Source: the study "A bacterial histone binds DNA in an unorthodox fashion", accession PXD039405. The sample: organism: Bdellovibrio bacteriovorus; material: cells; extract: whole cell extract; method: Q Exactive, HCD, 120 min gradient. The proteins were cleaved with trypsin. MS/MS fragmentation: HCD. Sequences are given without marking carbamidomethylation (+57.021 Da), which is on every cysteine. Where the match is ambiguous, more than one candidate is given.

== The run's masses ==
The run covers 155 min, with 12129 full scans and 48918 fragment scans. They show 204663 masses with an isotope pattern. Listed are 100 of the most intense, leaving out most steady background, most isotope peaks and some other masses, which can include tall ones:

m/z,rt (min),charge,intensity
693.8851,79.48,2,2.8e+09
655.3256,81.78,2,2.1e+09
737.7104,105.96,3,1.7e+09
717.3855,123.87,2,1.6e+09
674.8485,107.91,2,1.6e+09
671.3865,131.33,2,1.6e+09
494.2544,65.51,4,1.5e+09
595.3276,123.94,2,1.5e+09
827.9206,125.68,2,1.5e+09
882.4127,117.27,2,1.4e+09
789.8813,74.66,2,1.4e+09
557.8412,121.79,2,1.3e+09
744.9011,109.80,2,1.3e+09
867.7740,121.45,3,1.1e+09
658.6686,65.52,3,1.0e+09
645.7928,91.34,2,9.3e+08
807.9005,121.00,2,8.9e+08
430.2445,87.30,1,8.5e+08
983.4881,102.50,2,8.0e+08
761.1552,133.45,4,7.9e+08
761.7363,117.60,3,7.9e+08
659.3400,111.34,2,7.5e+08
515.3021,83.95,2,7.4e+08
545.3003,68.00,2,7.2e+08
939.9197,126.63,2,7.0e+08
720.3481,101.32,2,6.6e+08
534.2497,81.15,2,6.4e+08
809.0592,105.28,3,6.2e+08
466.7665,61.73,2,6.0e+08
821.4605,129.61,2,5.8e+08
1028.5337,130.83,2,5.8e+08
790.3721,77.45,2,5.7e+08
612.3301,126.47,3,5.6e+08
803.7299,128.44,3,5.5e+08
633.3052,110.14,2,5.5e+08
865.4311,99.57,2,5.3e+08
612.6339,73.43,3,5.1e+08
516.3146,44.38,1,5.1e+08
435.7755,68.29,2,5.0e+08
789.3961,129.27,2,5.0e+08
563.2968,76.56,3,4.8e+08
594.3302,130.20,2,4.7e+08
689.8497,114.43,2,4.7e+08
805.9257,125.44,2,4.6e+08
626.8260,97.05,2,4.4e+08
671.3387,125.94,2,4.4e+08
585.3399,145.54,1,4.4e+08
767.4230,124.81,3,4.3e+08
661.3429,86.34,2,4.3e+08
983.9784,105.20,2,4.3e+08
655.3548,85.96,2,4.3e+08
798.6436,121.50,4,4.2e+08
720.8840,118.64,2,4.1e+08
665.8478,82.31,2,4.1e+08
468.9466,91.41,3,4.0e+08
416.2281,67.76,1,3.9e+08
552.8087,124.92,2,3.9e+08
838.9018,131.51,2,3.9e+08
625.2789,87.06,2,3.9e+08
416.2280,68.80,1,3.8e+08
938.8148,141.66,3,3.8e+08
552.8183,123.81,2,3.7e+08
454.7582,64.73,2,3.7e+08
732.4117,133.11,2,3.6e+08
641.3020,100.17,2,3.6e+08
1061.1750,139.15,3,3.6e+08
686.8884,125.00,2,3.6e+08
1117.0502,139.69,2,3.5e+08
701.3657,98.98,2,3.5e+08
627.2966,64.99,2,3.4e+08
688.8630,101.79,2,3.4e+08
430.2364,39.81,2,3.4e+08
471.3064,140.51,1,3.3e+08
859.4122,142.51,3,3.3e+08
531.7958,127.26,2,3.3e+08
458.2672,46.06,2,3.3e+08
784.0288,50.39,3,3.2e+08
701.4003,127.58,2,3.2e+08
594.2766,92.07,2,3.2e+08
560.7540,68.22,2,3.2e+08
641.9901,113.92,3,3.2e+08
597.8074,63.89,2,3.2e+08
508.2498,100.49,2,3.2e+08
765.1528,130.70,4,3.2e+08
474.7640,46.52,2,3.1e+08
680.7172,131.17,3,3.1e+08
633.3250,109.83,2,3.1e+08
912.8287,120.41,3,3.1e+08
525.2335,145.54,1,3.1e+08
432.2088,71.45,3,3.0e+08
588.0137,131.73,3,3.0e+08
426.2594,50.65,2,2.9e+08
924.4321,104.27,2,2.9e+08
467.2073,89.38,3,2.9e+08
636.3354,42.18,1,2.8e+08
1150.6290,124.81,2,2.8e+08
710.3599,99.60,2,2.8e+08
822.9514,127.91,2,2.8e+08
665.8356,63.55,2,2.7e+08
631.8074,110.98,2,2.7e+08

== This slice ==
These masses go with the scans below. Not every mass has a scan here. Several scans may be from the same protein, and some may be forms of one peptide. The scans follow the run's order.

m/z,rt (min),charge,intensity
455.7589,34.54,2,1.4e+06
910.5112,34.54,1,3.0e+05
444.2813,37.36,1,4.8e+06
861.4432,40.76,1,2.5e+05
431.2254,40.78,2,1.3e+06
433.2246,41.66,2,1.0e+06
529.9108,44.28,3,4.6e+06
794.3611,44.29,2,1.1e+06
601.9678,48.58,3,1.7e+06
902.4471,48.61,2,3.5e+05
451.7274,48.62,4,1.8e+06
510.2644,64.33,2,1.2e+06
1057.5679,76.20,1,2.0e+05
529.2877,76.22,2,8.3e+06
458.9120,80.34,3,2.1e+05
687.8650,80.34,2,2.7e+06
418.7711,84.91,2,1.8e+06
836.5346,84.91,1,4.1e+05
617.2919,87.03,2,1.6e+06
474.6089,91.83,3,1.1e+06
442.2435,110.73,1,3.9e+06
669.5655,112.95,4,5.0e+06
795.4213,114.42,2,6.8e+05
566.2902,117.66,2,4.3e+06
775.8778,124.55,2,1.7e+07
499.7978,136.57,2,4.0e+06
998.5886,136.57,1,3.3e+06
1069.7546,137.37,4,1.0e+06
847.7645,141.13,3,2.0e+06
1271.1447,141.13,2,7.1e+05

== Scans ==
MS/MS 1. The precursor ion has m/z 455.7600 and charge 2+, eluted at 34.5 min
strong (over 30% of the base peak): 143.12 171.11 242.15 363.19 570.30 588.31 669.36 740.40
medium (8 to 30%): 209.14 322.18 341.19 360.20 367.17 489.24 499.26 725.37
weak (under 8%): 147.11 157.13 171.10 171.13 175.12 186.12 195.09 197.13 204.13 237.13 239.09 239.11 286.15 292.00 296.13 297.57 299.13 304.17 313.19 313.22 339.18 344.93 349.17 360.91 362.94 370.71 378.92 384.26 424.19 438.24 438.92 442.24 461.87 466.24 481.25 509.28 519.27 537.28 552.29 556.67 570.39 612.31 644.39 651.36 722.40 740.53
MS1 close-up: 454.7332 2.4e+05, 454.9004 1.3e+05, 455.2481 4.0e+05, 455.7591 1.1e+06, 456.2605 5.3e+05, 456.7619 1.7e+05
Likeliest peptide: GIAVAGTHGK
ID confidence: 0.99
Protein: UDP-N-acetylmuramate--L-alanine ligase (murC, P61676)
Assignments:
143.12: a2
147.11: y1
171.11: b2
186.12: y2-H2O
195.09: HG internal
204.13: y2
239.11: TH internal
242.15: b3
296.13: GTH internal
341.19: y3
367.17: AGTH internal
370.71: y8 2+
442.24: y4
481.25: y5-H2O
499.26: y5
552.29: y6-H2O
570.30: y6
651.36: y7-H2O
669.36: y7
722.40: y8-H2O
740.40: y8
Likely co-fragmented peptide: ALHVEGQR, 2+, precursor 455.25. Ions: y1 175.12, b3 322.18, y3 360.20, y4 489.24, y5 588.31, y6 725.37

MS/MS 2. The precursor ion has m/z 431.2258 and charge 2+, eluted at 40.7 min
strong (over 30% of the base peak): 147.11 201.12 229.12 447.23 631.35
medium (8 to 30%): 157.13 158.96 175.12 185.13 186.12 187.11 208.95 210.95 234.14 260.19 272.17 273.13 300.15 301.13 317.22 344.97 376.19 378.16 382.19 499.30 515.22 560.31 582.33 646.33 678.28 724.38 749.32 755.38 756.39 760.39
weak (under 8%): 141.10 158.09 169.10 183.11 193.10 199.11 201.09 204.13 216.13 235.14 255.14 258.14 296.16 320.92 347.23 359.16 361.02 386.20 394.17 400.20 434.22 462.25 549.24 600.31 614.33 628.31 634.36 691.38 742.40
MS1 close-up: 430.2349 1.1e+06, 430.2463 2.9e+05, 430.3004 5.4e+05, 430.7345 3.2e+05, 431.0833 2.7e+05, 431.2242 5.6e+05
Likeliest peptide: HYVDISK
ID confidence: 0.99
Protein: Sensory/regulatory protein RpfC (hik, Q6MJD1)
Assignments:
147.11: y1
216.13: y2-H2O
234.14: y2
235.14: y2 M+1
273.13: a2
301.13: b2
347.23: y3
382.19: b3-H2O
400.20: b3
462.25: y4
515.22: b4
600.31: a5
628.31: b5
724.38: y6
Likely co-fragmented peptide: VEALANSR, 2+, precursor 430.23. Ions: y1 175.12, b2 229.12, b3 300.15, y3 376.19, y4 447.23, y5 560.31, y6 631.35, y7 760.39

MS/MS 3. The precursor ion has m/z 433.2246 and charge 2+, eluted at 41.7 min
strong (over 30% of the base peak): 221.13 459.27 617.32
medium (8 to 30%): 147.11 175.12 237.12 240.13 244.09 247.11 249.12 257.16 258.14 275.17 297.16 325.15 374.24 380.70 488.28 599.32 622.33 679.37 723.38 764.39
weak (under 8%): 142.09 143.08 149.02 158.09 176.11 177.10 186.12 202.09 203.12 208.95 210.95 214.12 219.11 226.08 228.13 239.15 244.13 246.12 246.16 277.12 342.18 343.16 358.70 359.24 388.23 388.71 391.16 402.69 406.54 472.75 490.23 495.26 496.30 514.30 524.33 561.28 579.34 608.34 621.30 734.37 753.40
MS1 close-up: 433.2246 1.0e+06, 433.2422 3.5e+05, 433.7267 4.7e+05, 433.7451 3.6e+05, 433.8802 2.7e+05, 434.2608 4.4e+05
Likeliest peptide: TFENVQK
ID confidence: 0.99
Protein: UDP-N-acetylmuramate--L-alanine ligase (murC, P61676)
Assignments:
147.11: y1
186.12: NV-CO internal
214.12: NV internal
221.13: a2
226.08: EN-H2O internal
228.13: VQ internal
244.09: EN internal
249.12: b2
257.16: y2-H2O
258.14: y2-NH3
275.17: y2
277.12: FE internal
325.15: ENV-H2O internal
342.18: NVQ internal
343.16: ENV internal
374.24: y3
391.16: FEN internal
488.28: y4
490.23: FENV internal
599.32: y5-H2O
617.32: y5
764.39: y6

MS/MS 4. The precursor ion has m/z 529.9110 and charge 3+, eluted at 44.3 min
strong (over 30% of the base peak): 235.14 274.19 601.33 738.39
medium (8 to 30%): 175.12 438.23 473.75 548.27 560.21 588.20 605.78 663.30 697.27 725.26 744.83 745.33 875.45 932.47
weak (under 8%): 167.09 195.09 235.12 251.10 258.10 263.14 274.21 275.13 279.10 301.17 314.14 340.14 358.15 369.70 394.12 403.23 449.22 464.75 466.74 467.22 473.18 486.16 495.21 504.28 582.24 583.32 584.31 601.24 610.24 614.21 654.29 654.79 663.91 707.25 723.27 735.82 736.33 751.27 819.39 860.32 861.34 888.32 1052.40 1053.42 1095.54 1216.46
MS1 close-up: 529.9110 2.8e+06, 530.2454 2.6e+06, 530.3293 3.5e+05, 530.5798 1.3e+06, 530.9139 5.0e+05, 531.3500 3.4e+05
Likeliest peptide: VYDDYGHHPTEVR
ID confidence: 0.99
Protein: UDP-N-acetylmuramate--L-alanine ligase (murC, P61676)
Assignments:
167.09: GH-CO internal
175.12: y1
195.09: GH internal
235.12: HP internal
235.14: a2
251.10: YD-CO internal
263.14: b2
274.19: y2
275.13: HH internal
279.10: YD internal
301.17: y5 2+
358.15: YGH internal
369.70: y6 2+
394.12: YDD internal
403.23: y3
438.23: y7 2+
466.74: y8 2+
473.18: DYGH internal
495.21: YGHH internal
504.28: y4
548.27: y9 2+
584.31: y5-NH3
601.33: y5
605.78: y10 2+
654.29: y11-H2O 2+
654.79: y11-NH3 2+
663.30: y11 2+
735.82: y12-H2O 2+
736.33: y12-H2O 2+ M+1
738.39: y6
744.83: y12 2+
745.33: y12 2+ M+1
875.45: y7
932.47: y8
1095.54: y9

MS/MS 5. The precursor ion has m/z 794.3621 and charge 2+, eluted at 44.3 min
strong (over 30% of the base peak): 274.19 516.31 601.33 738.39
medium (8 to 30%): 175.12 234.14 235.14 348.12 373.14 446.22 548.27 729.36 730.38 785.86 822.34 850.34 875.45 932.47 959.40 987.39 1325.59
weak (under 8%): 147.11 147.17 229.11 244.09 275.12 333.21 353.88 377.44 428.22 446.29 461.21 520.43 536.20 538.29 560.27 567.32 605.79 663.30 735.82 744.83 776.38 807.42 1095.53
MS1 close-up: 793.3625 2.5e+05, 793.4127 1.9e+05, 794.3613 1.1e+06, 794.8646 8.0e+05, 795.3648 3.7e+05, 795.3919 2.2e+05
Same neutral mass as scan 4, at another charge and at about the same time. The peaks in common include scan 4's y6, y7, y8, y9, y9 2+, y10 2+, y11 2+ and y12 2+.
Likeliest peptide: VYDDYGHHPTEVR
ID confidence: 0.99
Protein: UDP-N-acetylmuramate--L-alanine ligase (murC, P61676)
Assignments:
175.12: y1
235.14: a2
274.19: y2
275.12: HH internal
548.27: y9 2+
601.33: y5
605.79: y10 2+
663.30: y11 2+
735.82: y12-H2O 2+
738.39: y6
744.83: y12 2+
822.34: a7
850.34: b7
875.45: y7
932.47: y8
959.40: a8
987.39: b8
1095.53: y9
1325.59: y11

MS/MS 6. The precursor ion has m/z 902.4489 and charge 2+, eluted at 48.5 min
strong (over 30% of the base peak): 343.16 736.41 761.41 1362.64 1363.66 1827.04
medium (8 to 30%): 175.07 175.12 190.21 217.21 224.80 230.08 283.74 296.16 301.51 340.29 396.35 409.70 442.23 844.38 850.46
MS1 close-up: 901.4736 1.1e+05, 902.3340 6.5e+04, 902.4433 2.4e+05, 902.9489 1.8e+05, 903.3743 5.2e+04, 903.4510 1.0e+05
Likeliest peptide: NDLVVTGEHGHYAVHR
ID confidence: 0.90
Protein: UDP-N-acetylmuramate--L-alanine ligase (murC, P61676)
Assignments:
175.12: y1
230.08: b2
343.16: b3
442.23: b4

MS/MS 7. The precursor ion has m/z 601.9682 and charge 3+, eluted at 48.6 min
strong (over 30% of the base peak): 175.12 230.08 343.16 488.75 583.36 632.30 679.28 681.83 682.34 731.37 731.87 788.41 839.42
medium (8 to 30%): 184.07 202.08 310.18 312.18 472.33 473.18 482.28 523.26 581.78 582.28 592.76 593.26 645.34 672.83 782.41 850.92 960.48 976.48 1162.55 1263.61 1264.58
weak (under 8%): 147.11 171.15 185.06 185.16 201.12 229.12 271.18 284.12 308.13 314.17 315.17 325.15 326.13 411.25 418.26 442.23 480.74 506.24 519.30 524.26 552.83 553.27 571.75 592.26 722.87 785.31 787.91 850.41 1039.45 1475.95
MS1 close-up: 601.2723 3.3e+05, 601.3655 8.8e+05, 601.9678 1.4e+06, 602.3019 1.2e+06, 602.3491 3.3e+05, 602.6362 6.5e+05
The same neutral mass as scan 6, at another charge and at about the same time. Recurring here: that scan's b2, b3, b4 and y1.
Likeliest peptide: NDLVVTGEHGHYAVHR
ID confidence: 0.99
Protein: UDP-N-acetylmuramate--L-alanine ligase (murC, P61676)
Assignments:
175.12: y1
201.12: VT internal
202.08: a2
229.12: DL internal
230.08: b2
312.18: y2
315.17: a3
325.15: b3-H2O
326.13: b3-NH3
343.16: b3
411.25: y3
442.23: b4
482.28: y4
488.75: y8 2+
553.27: y9 2+
581.78: y10 2+
582.28: y10 2+ M+1
632.30: y11 2+
645.34: y5
672.83: y12-H2O 2+
681.83: y12 2+
682.34: b7-NH3
731.37: y13 2+
731.87: y13 2+ M+1
782.41: y6
787.91: y14 2+
839.42: y7
976.48: y8
1162.55: y10

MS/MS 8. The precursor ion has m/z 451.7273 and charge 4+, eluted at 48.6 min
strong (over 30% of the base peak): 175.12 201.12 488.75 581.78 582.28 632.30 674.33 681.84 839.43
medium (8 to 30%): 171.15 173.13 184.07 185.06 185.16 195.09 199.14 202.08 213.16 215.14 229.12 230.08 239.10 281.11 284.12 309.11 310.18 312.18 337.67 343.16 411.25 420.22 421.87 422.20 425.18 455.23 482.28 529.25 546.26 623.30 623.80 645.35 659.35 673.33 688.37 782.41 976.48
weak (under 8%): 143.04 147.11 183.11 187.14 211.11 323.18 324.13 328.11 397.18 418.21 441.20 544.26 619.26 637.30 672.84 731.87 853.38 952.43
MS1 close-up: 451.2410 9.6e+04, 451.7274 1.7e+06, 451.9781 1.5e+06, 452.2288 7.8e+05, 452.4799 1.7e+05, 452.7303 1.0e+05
Same neutral mass as scan 7, at another charge and at about the same time. Recurring here: that scan's y5, y6, y7, y8, y8 2+, y10 2+, y11 2+ and y12 2+.
Likeliest peptide: NDLVVTGEHGHYAVHR
ID confidence: 0.99
Protein: UDP-N-acetylmuramate--L-alanine ligase (murC, P61676)
Assignments:
171.15: VV-CO internal
173.13: VT-CO internal
175.12: y1
183.11: VT-H2O internal
185.16: LV-CO internal
195.09: HG internal
199.14: VV internal
201.12: VT internal
202.08: a2
213.16: LV internal
229.12: DL internal
230.08: b2
312.18: y2
323.18: y5 2+
324.13: GEH internal
343.16: b3
411.25: y3
420.22: y7 2+
421.87: y11 3+
422.20: y11 3+ M+1
425.18: TGEH internal
482.28: y4
488.75: y8 2+
544.26: y9-H2O 2+
581.78: y10 2+
582.28: y10 2+ M+1
623.30: y11-H2O 2+
623.80: y11-H2O 2+ M+1
632.30: y11 2+
645.35: y5
672.84: y12-H2O 2+
681.84: y12 2+
782.41: y6
839.43: y7
976.48: y8

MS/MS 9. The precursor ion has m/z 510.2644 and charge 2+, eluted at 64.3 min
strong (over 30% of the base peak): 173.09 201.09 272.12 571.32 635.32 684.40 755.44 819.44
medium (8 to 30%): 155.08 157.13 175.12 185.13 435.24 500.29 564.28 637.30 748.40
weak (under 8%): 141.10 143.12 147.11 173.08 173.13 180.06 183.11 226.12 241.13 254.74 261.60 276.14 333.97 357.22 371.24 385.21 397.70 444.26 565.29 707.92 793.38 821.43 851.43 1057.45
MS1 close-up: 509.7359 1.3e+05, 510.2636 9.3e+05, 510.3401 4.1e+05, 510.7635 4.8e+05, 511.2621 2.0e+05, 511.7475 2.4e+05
Likeliest peptide: AEALAEIM(+15.99)R
ID confidence: 0.99
Protein: UDP-N-acetylmuramate--L-alanine ligase (murC, P61676)
Assignments:
157.13: AL-CO internal
173.09: a2
175.12: y1
185.13: AL internal
201.09: b2
272.12: b3
357.22: a4
371.24: y3-CH4SO
385.21: b4
435.24: y3
564.28: y4
571.32: y5-CH4SO
635.32: y5
684.40: y6-CH4SO
748.40: y6
755.44: y7-CH4SO
819.44: y7

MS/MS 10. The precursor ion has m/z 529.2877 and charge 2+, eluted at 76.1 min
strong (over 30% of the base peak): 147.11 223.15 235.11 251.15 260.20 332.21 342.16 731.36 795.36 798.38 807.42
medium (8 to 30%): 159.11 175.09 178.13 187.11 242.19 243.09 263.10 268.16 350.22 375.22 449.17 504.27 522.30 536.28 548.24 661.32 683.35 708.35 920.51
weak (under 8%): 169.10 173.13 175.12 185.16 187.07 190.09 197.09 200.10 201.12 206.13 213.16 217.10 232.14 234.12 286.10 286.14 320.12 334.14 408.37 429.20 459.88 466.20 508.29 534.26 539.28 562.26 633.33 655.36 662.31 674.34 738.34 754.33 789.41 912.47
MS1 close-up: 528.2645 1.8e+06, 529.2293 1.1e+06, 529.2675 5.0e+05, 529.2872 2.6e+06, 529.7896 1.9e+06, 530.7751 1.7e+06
Likeliest peptide: HLVGEFDLK
ID confidence: 0.99
Protein: UDP-N-acetylmuramate--L-alanine ligase (murC, P61676)
Assignments:
147.11: y1
185.16: LV-CO internal
187.07: GE internal
213.16: LV internal
223.15: a2
235.11: FD-CO internal
242.19: y2-H2O
251.15: b2
260.20: y2
263.10: FD internal
286.14: VGE internal
332.21: b3-H2O
334.14: GEF internal
350.22: b3
375.22: y3
449.17: GEFD internal
522.30: y4
536.28: b5
633.33: y5-H2O
655.36: a6
683.35: b6
708.35: y6
789.41: y7-H2O
798.38: b7
807.42: y7
920.51: y8

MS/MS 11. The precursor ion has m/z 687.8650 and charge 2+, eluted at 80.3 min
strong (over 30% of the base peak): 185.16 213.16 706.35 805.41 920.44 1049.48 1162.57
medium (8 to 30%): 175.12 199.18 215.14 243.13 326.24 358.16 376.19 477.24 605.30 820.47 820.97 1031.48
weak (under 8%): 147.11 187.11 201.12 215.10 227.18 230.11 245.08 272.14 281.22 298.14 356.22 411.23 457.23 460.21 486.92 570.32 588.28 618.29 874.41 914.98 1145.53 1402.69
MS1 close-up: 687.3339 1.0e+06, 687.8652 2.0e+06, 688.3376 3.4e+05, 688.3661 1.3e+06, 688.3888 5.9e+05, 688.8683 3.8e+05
Likeliest peptide: VLIEDVTQTSNR
ID confidence: 0.99
Protein: Sensory/regulatory protein RpfC (hik, Q6MJD1)
Assignments:
175.12: y1
185.16: a2
187.11: DV-CO internal
199.18: LI-CO internal
201.12: VT internal
213.16: b2
215.10: DV internal
215.14: IE-CO internal
227.18: LI internal
230.11: TQ internal
243.13: IE internal
245.08: ED internal
326.24: b3
356.22: LIE internal
358.16: IED internal
376.19: y3
457.23: IEDV internal
460.21: y4-NH3
477.24: y4
570.32: b5
588.28: y5-NH3
605.30: y5
706.35: y6
805.41: y7
920.44: y8
1031.48: y9-H2O
1049.48: y9
1145.53: y10-NH3
1162.57: y10

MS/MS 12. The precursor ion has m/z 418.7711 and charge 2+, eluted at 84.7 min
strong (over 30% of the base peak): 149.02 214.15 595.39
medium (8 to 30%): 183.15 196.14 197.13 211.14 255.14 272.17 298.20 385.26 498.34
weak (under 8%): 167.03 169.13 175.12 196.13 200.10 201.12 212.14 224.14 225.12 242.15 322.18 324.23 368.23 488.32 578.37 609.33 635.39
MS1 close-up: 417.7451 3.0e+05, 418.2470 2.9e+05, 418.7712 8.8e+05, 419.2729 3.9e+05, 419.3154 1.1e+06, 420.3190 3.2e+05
Likeliest peptide: QIPLIPR
ID confidence: 0.99
Protein: UDP-N-acetylmuramate--L-alanine ligase (murC, P61676)
Assignments:
175.12: y1
183.15: IP-CO internal
211.14: IP internal
214.15: a2
224.14: b2-H2O
225.12: b2-NH3
242.15: b2
255.14: y2-NH3
272.17: y2
298.20: y5 2+
322.18: b3-NH3
324.23: IPL internal
368.23: y3-NH3
385.26: y3
498.34: y4
578.37: y5-NH3
595.39: y5

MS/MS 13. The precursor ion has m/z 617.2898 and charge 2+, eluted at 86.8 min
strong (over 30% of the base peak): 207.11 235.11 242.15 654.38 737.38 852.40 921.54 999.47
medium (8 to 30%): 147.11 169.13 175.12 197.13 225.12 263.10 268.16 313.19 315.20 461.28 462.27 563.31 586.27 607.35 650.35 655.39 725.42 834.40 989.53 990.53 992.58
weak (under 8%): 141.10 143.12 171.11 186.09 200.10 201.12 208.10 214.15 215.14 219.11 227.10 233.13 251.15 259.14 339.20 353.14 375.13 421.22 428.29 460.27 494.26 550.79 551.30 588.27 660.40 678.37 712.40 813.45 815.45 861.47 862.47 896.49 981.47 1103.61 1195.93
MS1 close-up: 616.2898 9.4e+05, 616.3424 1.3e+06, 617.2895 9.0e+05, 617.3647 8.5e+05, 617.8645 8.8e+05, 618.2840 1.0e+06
Likeliest peptide: SFFDSSTSVTR
ID confidence: 0.99
Protein: Sensory/regulatory protein RpfC (hik, Q6MJD1)
Assignments:
175.12: y1
201.12: VT internal
207.11: a2
235.11: b2
259.14: y2-NH3
263.10: FD internal
563.31: y5
650.35: y6
737.38: y7
834.40: y8-H2O
852.40: y8
999.47: y9
Likely co-fragmented peptide: LQAPVAPELPAK, 2+, precursor 617.36. Ions: y1 147.11, b2 242.15, b3 313.19, y3 315.20, y4 428.29, y6 654.38, y7 725.42, y9 921.54, y10 992.58

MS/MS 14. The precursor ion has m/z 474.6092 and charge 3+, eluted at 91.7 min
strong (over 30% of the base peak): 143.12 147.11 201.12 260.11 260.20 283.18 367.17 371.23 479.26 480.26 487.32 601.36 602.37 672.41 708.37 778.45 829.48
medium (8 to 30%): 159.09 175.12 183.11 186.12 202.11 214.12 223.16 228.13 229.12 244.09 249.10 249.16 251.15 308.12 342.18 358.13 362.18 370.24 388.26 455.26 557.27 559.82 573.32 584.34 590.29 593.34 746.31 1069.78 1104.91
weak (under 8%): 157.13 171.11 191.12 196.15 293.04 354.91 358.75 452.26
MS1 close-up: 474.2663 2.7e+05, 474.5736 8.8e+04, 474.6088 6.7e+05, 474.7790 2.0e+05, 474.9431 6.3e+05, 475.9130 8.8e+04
Likeliest peptide: TQHLIDLNVQLK
ID confidence: 0.99
Protein: Sensory/regulatory protein RpfC (hik, Q6MJD1)
Assignments:
147.11: y1
186.12: NV-CO internal
201.12: ID-CO internal
214.12: NV internal
223.16: HL-CO internal
228.13: LN internal
229.12: ID internal
251.15: HL internal
260.20: y2
342.18: NVQ internal
367.17: b3
370.24: y3-H2O
371.23: y3-NH3
388.26: y3
452.26: a4
455.26: LNVQ internal
479.26: HLID internal
480.26: b4
487.32: y4
584.34: y5-NH3
593.34: b5
601.36: y5
708.37: b6
829.48: y7

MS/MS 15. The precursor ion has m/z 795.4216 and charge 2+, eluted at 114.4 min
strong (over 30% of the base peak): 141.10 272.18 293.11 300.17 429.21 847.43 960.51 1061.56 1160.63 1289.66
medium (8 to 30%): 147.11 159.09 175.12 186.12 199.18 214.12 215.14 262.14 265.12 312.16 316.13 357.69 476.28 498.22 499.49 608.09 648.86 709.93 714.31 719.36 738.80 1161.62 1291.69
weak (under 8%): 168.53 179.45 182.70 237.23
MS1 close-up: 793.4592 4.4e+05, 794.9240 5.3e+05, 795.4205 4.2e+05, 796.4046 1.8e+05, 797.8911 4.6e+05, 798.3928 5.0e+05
Likeliest peptide: LWEVTIQQDTSLR picked at isotope +1
ID confidence: 0.99
Protein: Sensory/regulatory protein RpfC (hik, Q6MJD1)
Assignments:
159.09: imm. W
175.12: y1
272.18: a2
300.17: b2
316.13: WE internal
429.21: b3
476.28: y4
719.36: y6
847.43: y7
960.51: y8
1061.56: y9
1160.63: y10
1289.66: y11

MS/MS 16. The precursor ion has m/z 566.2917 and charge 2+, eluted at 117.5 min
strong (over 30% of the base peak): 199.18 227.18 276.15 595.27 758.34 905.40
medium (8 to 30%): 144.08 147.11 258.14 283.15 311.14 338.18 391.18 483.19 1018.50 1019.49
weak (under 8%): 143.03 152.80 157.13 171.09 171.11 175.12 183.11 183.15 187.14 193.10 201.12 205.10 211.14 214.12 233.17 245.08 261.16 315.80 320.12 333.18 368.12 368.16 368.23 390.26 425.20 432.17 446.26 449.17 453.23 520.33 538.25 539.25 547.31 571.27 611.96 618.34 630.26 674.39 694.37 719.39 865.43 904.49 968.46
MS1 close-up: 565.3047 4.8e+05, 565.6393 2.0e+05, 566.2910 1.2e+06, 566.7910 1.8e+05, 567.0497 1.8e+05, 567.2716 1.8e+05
Likeliest peptide: ILFYGFDEK
ID confidence: 0.99
Protein: UDP-N-acetylmuramate--L-alanine ligase (murC, P61676)
Assignments:
147.11: y1
199.18: a2
205.10: GF internal
227.18: b2
233.17: LF-CO internal
245.08: DE internal
258.14: y2-H2O
261.16: LF internal
276.15: y2
283.15: FY-CO internal
311.14: FY internal
320.12: GFD internal
368.16: FYG internal
391.18: y3
449.17: GFDE internal
483.19: YGFD internal
538.25: y4
595.27: y5
758.34: y6
905.40: y7
1018.50: y8

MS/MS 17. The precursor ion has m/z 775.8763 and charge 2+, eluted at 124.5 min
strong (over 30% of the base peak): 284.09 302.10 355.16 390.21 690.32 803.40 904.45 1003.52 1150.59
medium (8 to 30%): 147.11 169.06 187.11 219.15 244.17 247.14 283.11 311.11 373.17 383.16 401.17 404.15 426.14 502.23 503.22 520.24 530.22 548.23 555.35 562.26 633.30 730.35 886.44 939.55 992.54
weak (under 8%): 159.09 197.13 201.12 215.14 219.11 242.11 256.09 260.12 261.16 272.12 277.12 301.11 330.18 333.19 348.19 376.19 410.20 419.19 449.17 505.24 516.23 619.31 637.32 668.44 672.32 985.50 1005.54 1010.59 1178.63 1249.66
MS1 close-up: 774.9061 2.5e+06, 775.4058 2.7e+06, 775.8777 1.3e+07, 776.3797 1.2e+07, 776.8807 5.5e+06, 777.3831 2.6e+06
Likeliest peptide: EGDVFVTLGAGDGWK
ID confidence: 0.99
Protein: UDP-N-acetylmuramate--L-alanine ligase (murC, P61676)
Assignments:
147.11: y1
159.09: imm. W
169.06: b2-H2O
197.13: TL-H2O internal
201.12: VT internal
215.14: TL internal
219.15: VF-CO internal
247.14: VF internal
272.12: GDV internal
284.09: b3-H2O
301.11: GAGD internal
302.10: b3
330.18: FVT-H2O internal
333.19: y2
348.19: FVT internal
373.17: a4
383.16: b4-H2O
390.21: y3
401.17: b4
419.19: GDVF internal
505.24: y4
520.24: a5
530.22: b5-H2O
548.23: b5
562.26: y5
633.30: y6
690.32: y7
803.40: y8
886.44: y9-H2O
904.45: y9
985.50: y10-H2O
1003.52: y10
1150.59: y11
1249.66: y12
Likely co-fragmented peptide: M(+15.99)YDLAGVDLPLTPK, 2+, precursor 774.90. Ions: y2 244.17, b2 311.11, b3 426.14, y5 555.35, y6 668.44, y9 939.55, y10 1010.59

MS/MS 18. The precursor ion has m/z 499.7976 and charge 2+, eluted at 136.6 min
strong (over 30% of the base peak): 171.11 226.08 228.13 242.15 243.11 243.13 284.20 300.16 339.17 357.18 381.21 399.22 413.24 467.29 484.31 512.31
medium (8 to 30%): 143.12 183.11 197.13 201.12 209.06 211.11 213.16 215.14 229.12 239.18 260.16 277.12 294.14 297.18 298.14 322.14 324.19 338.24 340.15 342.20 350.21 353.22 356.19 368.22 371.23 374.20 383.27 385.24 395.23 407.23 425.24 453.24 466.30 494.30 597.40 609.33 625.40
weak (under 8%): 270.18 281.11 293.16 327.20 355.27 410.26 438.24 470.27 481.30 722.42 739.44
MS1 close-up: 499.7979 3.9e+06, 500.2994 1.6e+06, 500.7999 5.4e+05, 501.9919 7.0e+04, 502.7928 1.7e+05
Likeliest peptide: LGLEVLNQL
ID confidence: 0.99
Protein: UDP-N-acetylmuramate--L-alanine ligase (murC, P61676)
Assignments:
143.12: a2
171.11: b2
242.15: y2-H2O
243.13: y2-NH3
260.16: y2
284.20: b3
300.16: GLE internal
324.19: LEV-H2O internal
327.20: VLN internal
342.20: LEV internal
356.19: y3-H2O
357.18: y3-NH3
374.20: y3
385.24: a4
395.23: b4-H2O
399.22: GLEV internal
413.24: b4
470.27: y4-NH3
484.31: a5
494.30: b5-H2O
512.31: b5
597.40: a6
625.40: b6
722.42: b7-NH3
739.44: b7

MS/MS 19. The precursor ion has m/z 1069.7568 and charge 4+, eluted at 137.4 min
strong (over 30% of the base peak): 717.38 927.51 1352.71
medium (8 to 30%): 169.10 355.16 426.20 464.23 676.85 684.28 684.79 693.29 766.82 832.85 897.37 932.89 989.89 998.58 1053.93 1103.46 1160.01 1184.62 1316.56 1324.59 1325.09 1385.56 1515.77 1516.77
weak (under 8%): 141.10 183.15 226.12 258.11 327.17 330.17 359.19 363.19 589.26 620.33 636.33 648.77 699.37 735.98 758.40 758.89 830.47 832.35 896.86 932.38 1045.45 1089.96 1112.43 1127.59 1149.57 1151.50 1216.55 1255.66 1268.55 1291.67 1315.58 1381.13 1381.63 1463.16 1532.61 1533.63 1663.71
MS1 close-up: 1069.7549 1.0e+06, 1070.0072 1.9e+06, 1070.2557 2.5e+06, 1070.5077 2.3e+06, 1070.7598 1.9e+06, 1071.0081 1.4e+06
Likeliest peptide: TQHCWHDFTTAFMEADQVLLTDIYPAGEAPIPGVTSEK
ID confidence: 0.99
Protein: UDP-N-acetylmuramate--L-alanine ligase (murC, P61676)
Assignments:
141.10: PA-CO internal
169.10: PA internal
226.12: PAG internal
258.11: AGE internal
330.17: LTD internal
355.16: PAGE internal
359.19: y7 2+
363.19: y3
426.20: PAGEA internal
464.23: y4
620.33: y6
648.77: b10-H2O 2+
676.85: y14 2+
684.28: b11-H2O 2+
693.29: b11 2+
699.37: y7-H2O
717.38: y7
735.98: b18 3+
758.40: y15 2+
766.82: b12 2+
830.47: y8
832.35: b13 2+
896.86: b14 2+
897.37: b14 2+ M+1
927.51: y9
932.38: b15 2+
989.89: b16 2+
1053.93: b17 2+
1103.46: b18 2+
1112.43: b8
1127.59: y11
1151.50: b19-NH3 2+
1160.01: b19 2+
1184.62: y12
1216.55: b20 2+
1255.66: y13
1315.58: b22-H2O 2+
1324.59: b22 2+
1325.09: b22 2+ M+1
1352.71: y14
1381.13: b23 2+
1381.63: b23 2+ M+1
1385.56: b11
1515.77: y15
1516.77: y15 M+1
1663.71: b13

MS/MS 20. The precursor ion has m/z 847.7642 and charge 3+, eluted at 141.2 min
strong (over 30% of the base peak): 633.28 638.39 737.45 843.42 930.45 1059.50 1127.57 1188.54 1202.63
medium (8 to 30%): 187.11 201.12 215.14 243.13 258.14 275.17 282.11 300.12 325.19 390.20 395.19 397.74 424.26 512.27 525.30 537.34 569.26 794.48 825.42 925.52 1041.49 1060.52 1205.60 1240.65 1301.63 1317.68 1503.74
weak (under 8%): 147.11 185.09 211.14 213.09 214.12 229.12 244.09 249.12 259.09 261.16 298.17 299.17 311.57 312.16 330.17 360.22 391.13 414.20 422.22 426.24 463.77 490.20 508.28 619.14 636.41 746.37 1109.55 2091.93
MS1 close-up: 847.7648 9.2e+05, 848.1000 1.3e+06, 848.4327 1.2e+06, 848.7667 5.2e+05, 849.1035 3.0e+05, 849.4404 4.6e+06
Likeliest peptide: TPLNVIVGMSDLLEESPLNEDQK
ID confidence: 0.98
Protein: Sensory/regulatory protein RpfC (hik, Q6MJD1)
Assignments:
147.11: y1
185.09: SP internal
201.12: DL-CO internal
211.14: PL internal
214.12: NV internal
215.14: LE-CO internal
229.12: DL internal
243.13: LE internal
244.09: NE internal
258.14: y2-NH3
259.09: EE internal
275.17: y2
298.17: SPL internal
325.19: PLN internal
390.20: y3
391.13: GMSD internal
422.22: y7 2+
424.26: PLNV internal
426.24: b4
508.28: b5-NH3
525.30: b5
537.34: PLNVI internal
569.26: PLNED internal
633.28: y5
636.41: PLNVIV internal
638.39: b6
737.45: b7
746.37: y6
794.48: b8
825.42: y7-H2O
843.42: y7
925.52: b9
930.45: y8
1041.49: y9-H2O
1059.50: y9
1109.55: b11-H2O
1127.57: b11
1188.54: y10
1240.65: b12
1301.63: y11

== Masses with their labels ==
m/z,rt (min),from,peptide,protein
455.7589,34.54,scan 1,GIAVAGTHGK,murC
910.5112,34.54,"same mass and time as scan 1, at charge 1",GIAVAGTHGK,murC
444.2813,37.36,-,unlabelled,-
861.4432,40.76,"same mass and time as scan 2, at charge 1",HYVDISK,hik
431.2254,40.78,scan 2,HYVDISK,hik
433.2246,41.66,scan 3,TFENVQK,murC
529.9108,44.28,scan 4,VYDDYGHHPTEVR,murC
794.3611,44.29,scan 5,VYDDYGHHPTEVR,murC
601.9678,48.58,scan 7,NDLVVTGEHGHYAVHR,murC
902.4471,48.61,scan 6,NDLVVTGEHGHYAVHR,murC
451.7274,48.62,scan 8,NDLVVTGEHGHYAVHR,murC
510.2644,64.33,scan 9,AEALAEIM(+15.99)R,murC
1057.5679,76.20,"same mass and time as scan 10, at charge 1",HLVGEFDLK,murC
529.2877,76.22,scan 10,HLVGEFDLK,murC
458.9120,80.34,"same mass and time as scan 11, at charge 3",VLIEDVTQTSNR,hik
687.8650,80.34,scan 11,VLIEDVTQTSNR,hik
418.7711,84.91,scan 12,QIPLIPR,murC
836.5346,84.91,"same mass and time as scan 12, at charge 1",QIPLIPR,murC
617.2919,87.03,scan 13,SFFDSSTSVTR,hik
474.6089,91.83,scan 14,TQHLIDLNVQLK,hik
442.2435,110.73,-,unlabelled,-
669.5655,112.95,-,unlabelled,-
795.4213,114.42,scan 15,LWEVTIQQDTSLR picked at isotope +1,hik
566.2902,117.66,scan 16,ILFYGFDEK,murC
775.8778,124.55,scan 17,EGDVFVTLGAGDGWK,murC
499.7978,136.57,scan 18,LGLEVLNQL,murC
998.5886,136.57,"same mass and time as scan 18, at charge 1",LGLEVLNQL,murC
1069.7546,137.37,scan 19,TQHCWHDFTTAFMEADQVLLTDIYPAGEAPIPGVTSEK,murC
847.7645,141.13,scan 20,TPLNVIVGMSDLLEESPLNEDQK,hik
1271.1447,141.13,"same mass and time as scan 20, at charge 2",TPLNVIVGMSDLLEESPLNEDQK,hik

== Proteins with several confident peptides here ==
- Scans 1, 3, 4, 5, 6, 7, 8, 9, 10, 12, 16, 17, 18 and 19: 11 peptides of UDP-N-acetylmuramate--L-alanine ligase (murC, P61676). These scans cover residues 88-103, 107-116, 191-197, 232-256, 265-273, 325-337, 364-401 and 430-453 of its 453 residues.
- Scans 2, 11, 13, 14, 15 and 20: 6 peptides of Sensory/regulatory protein RpfC (hik, Q6MJD1). These scans cover residues 248-258, 384-395, 424-436, 479-490 and 509-538 of its 878 residues.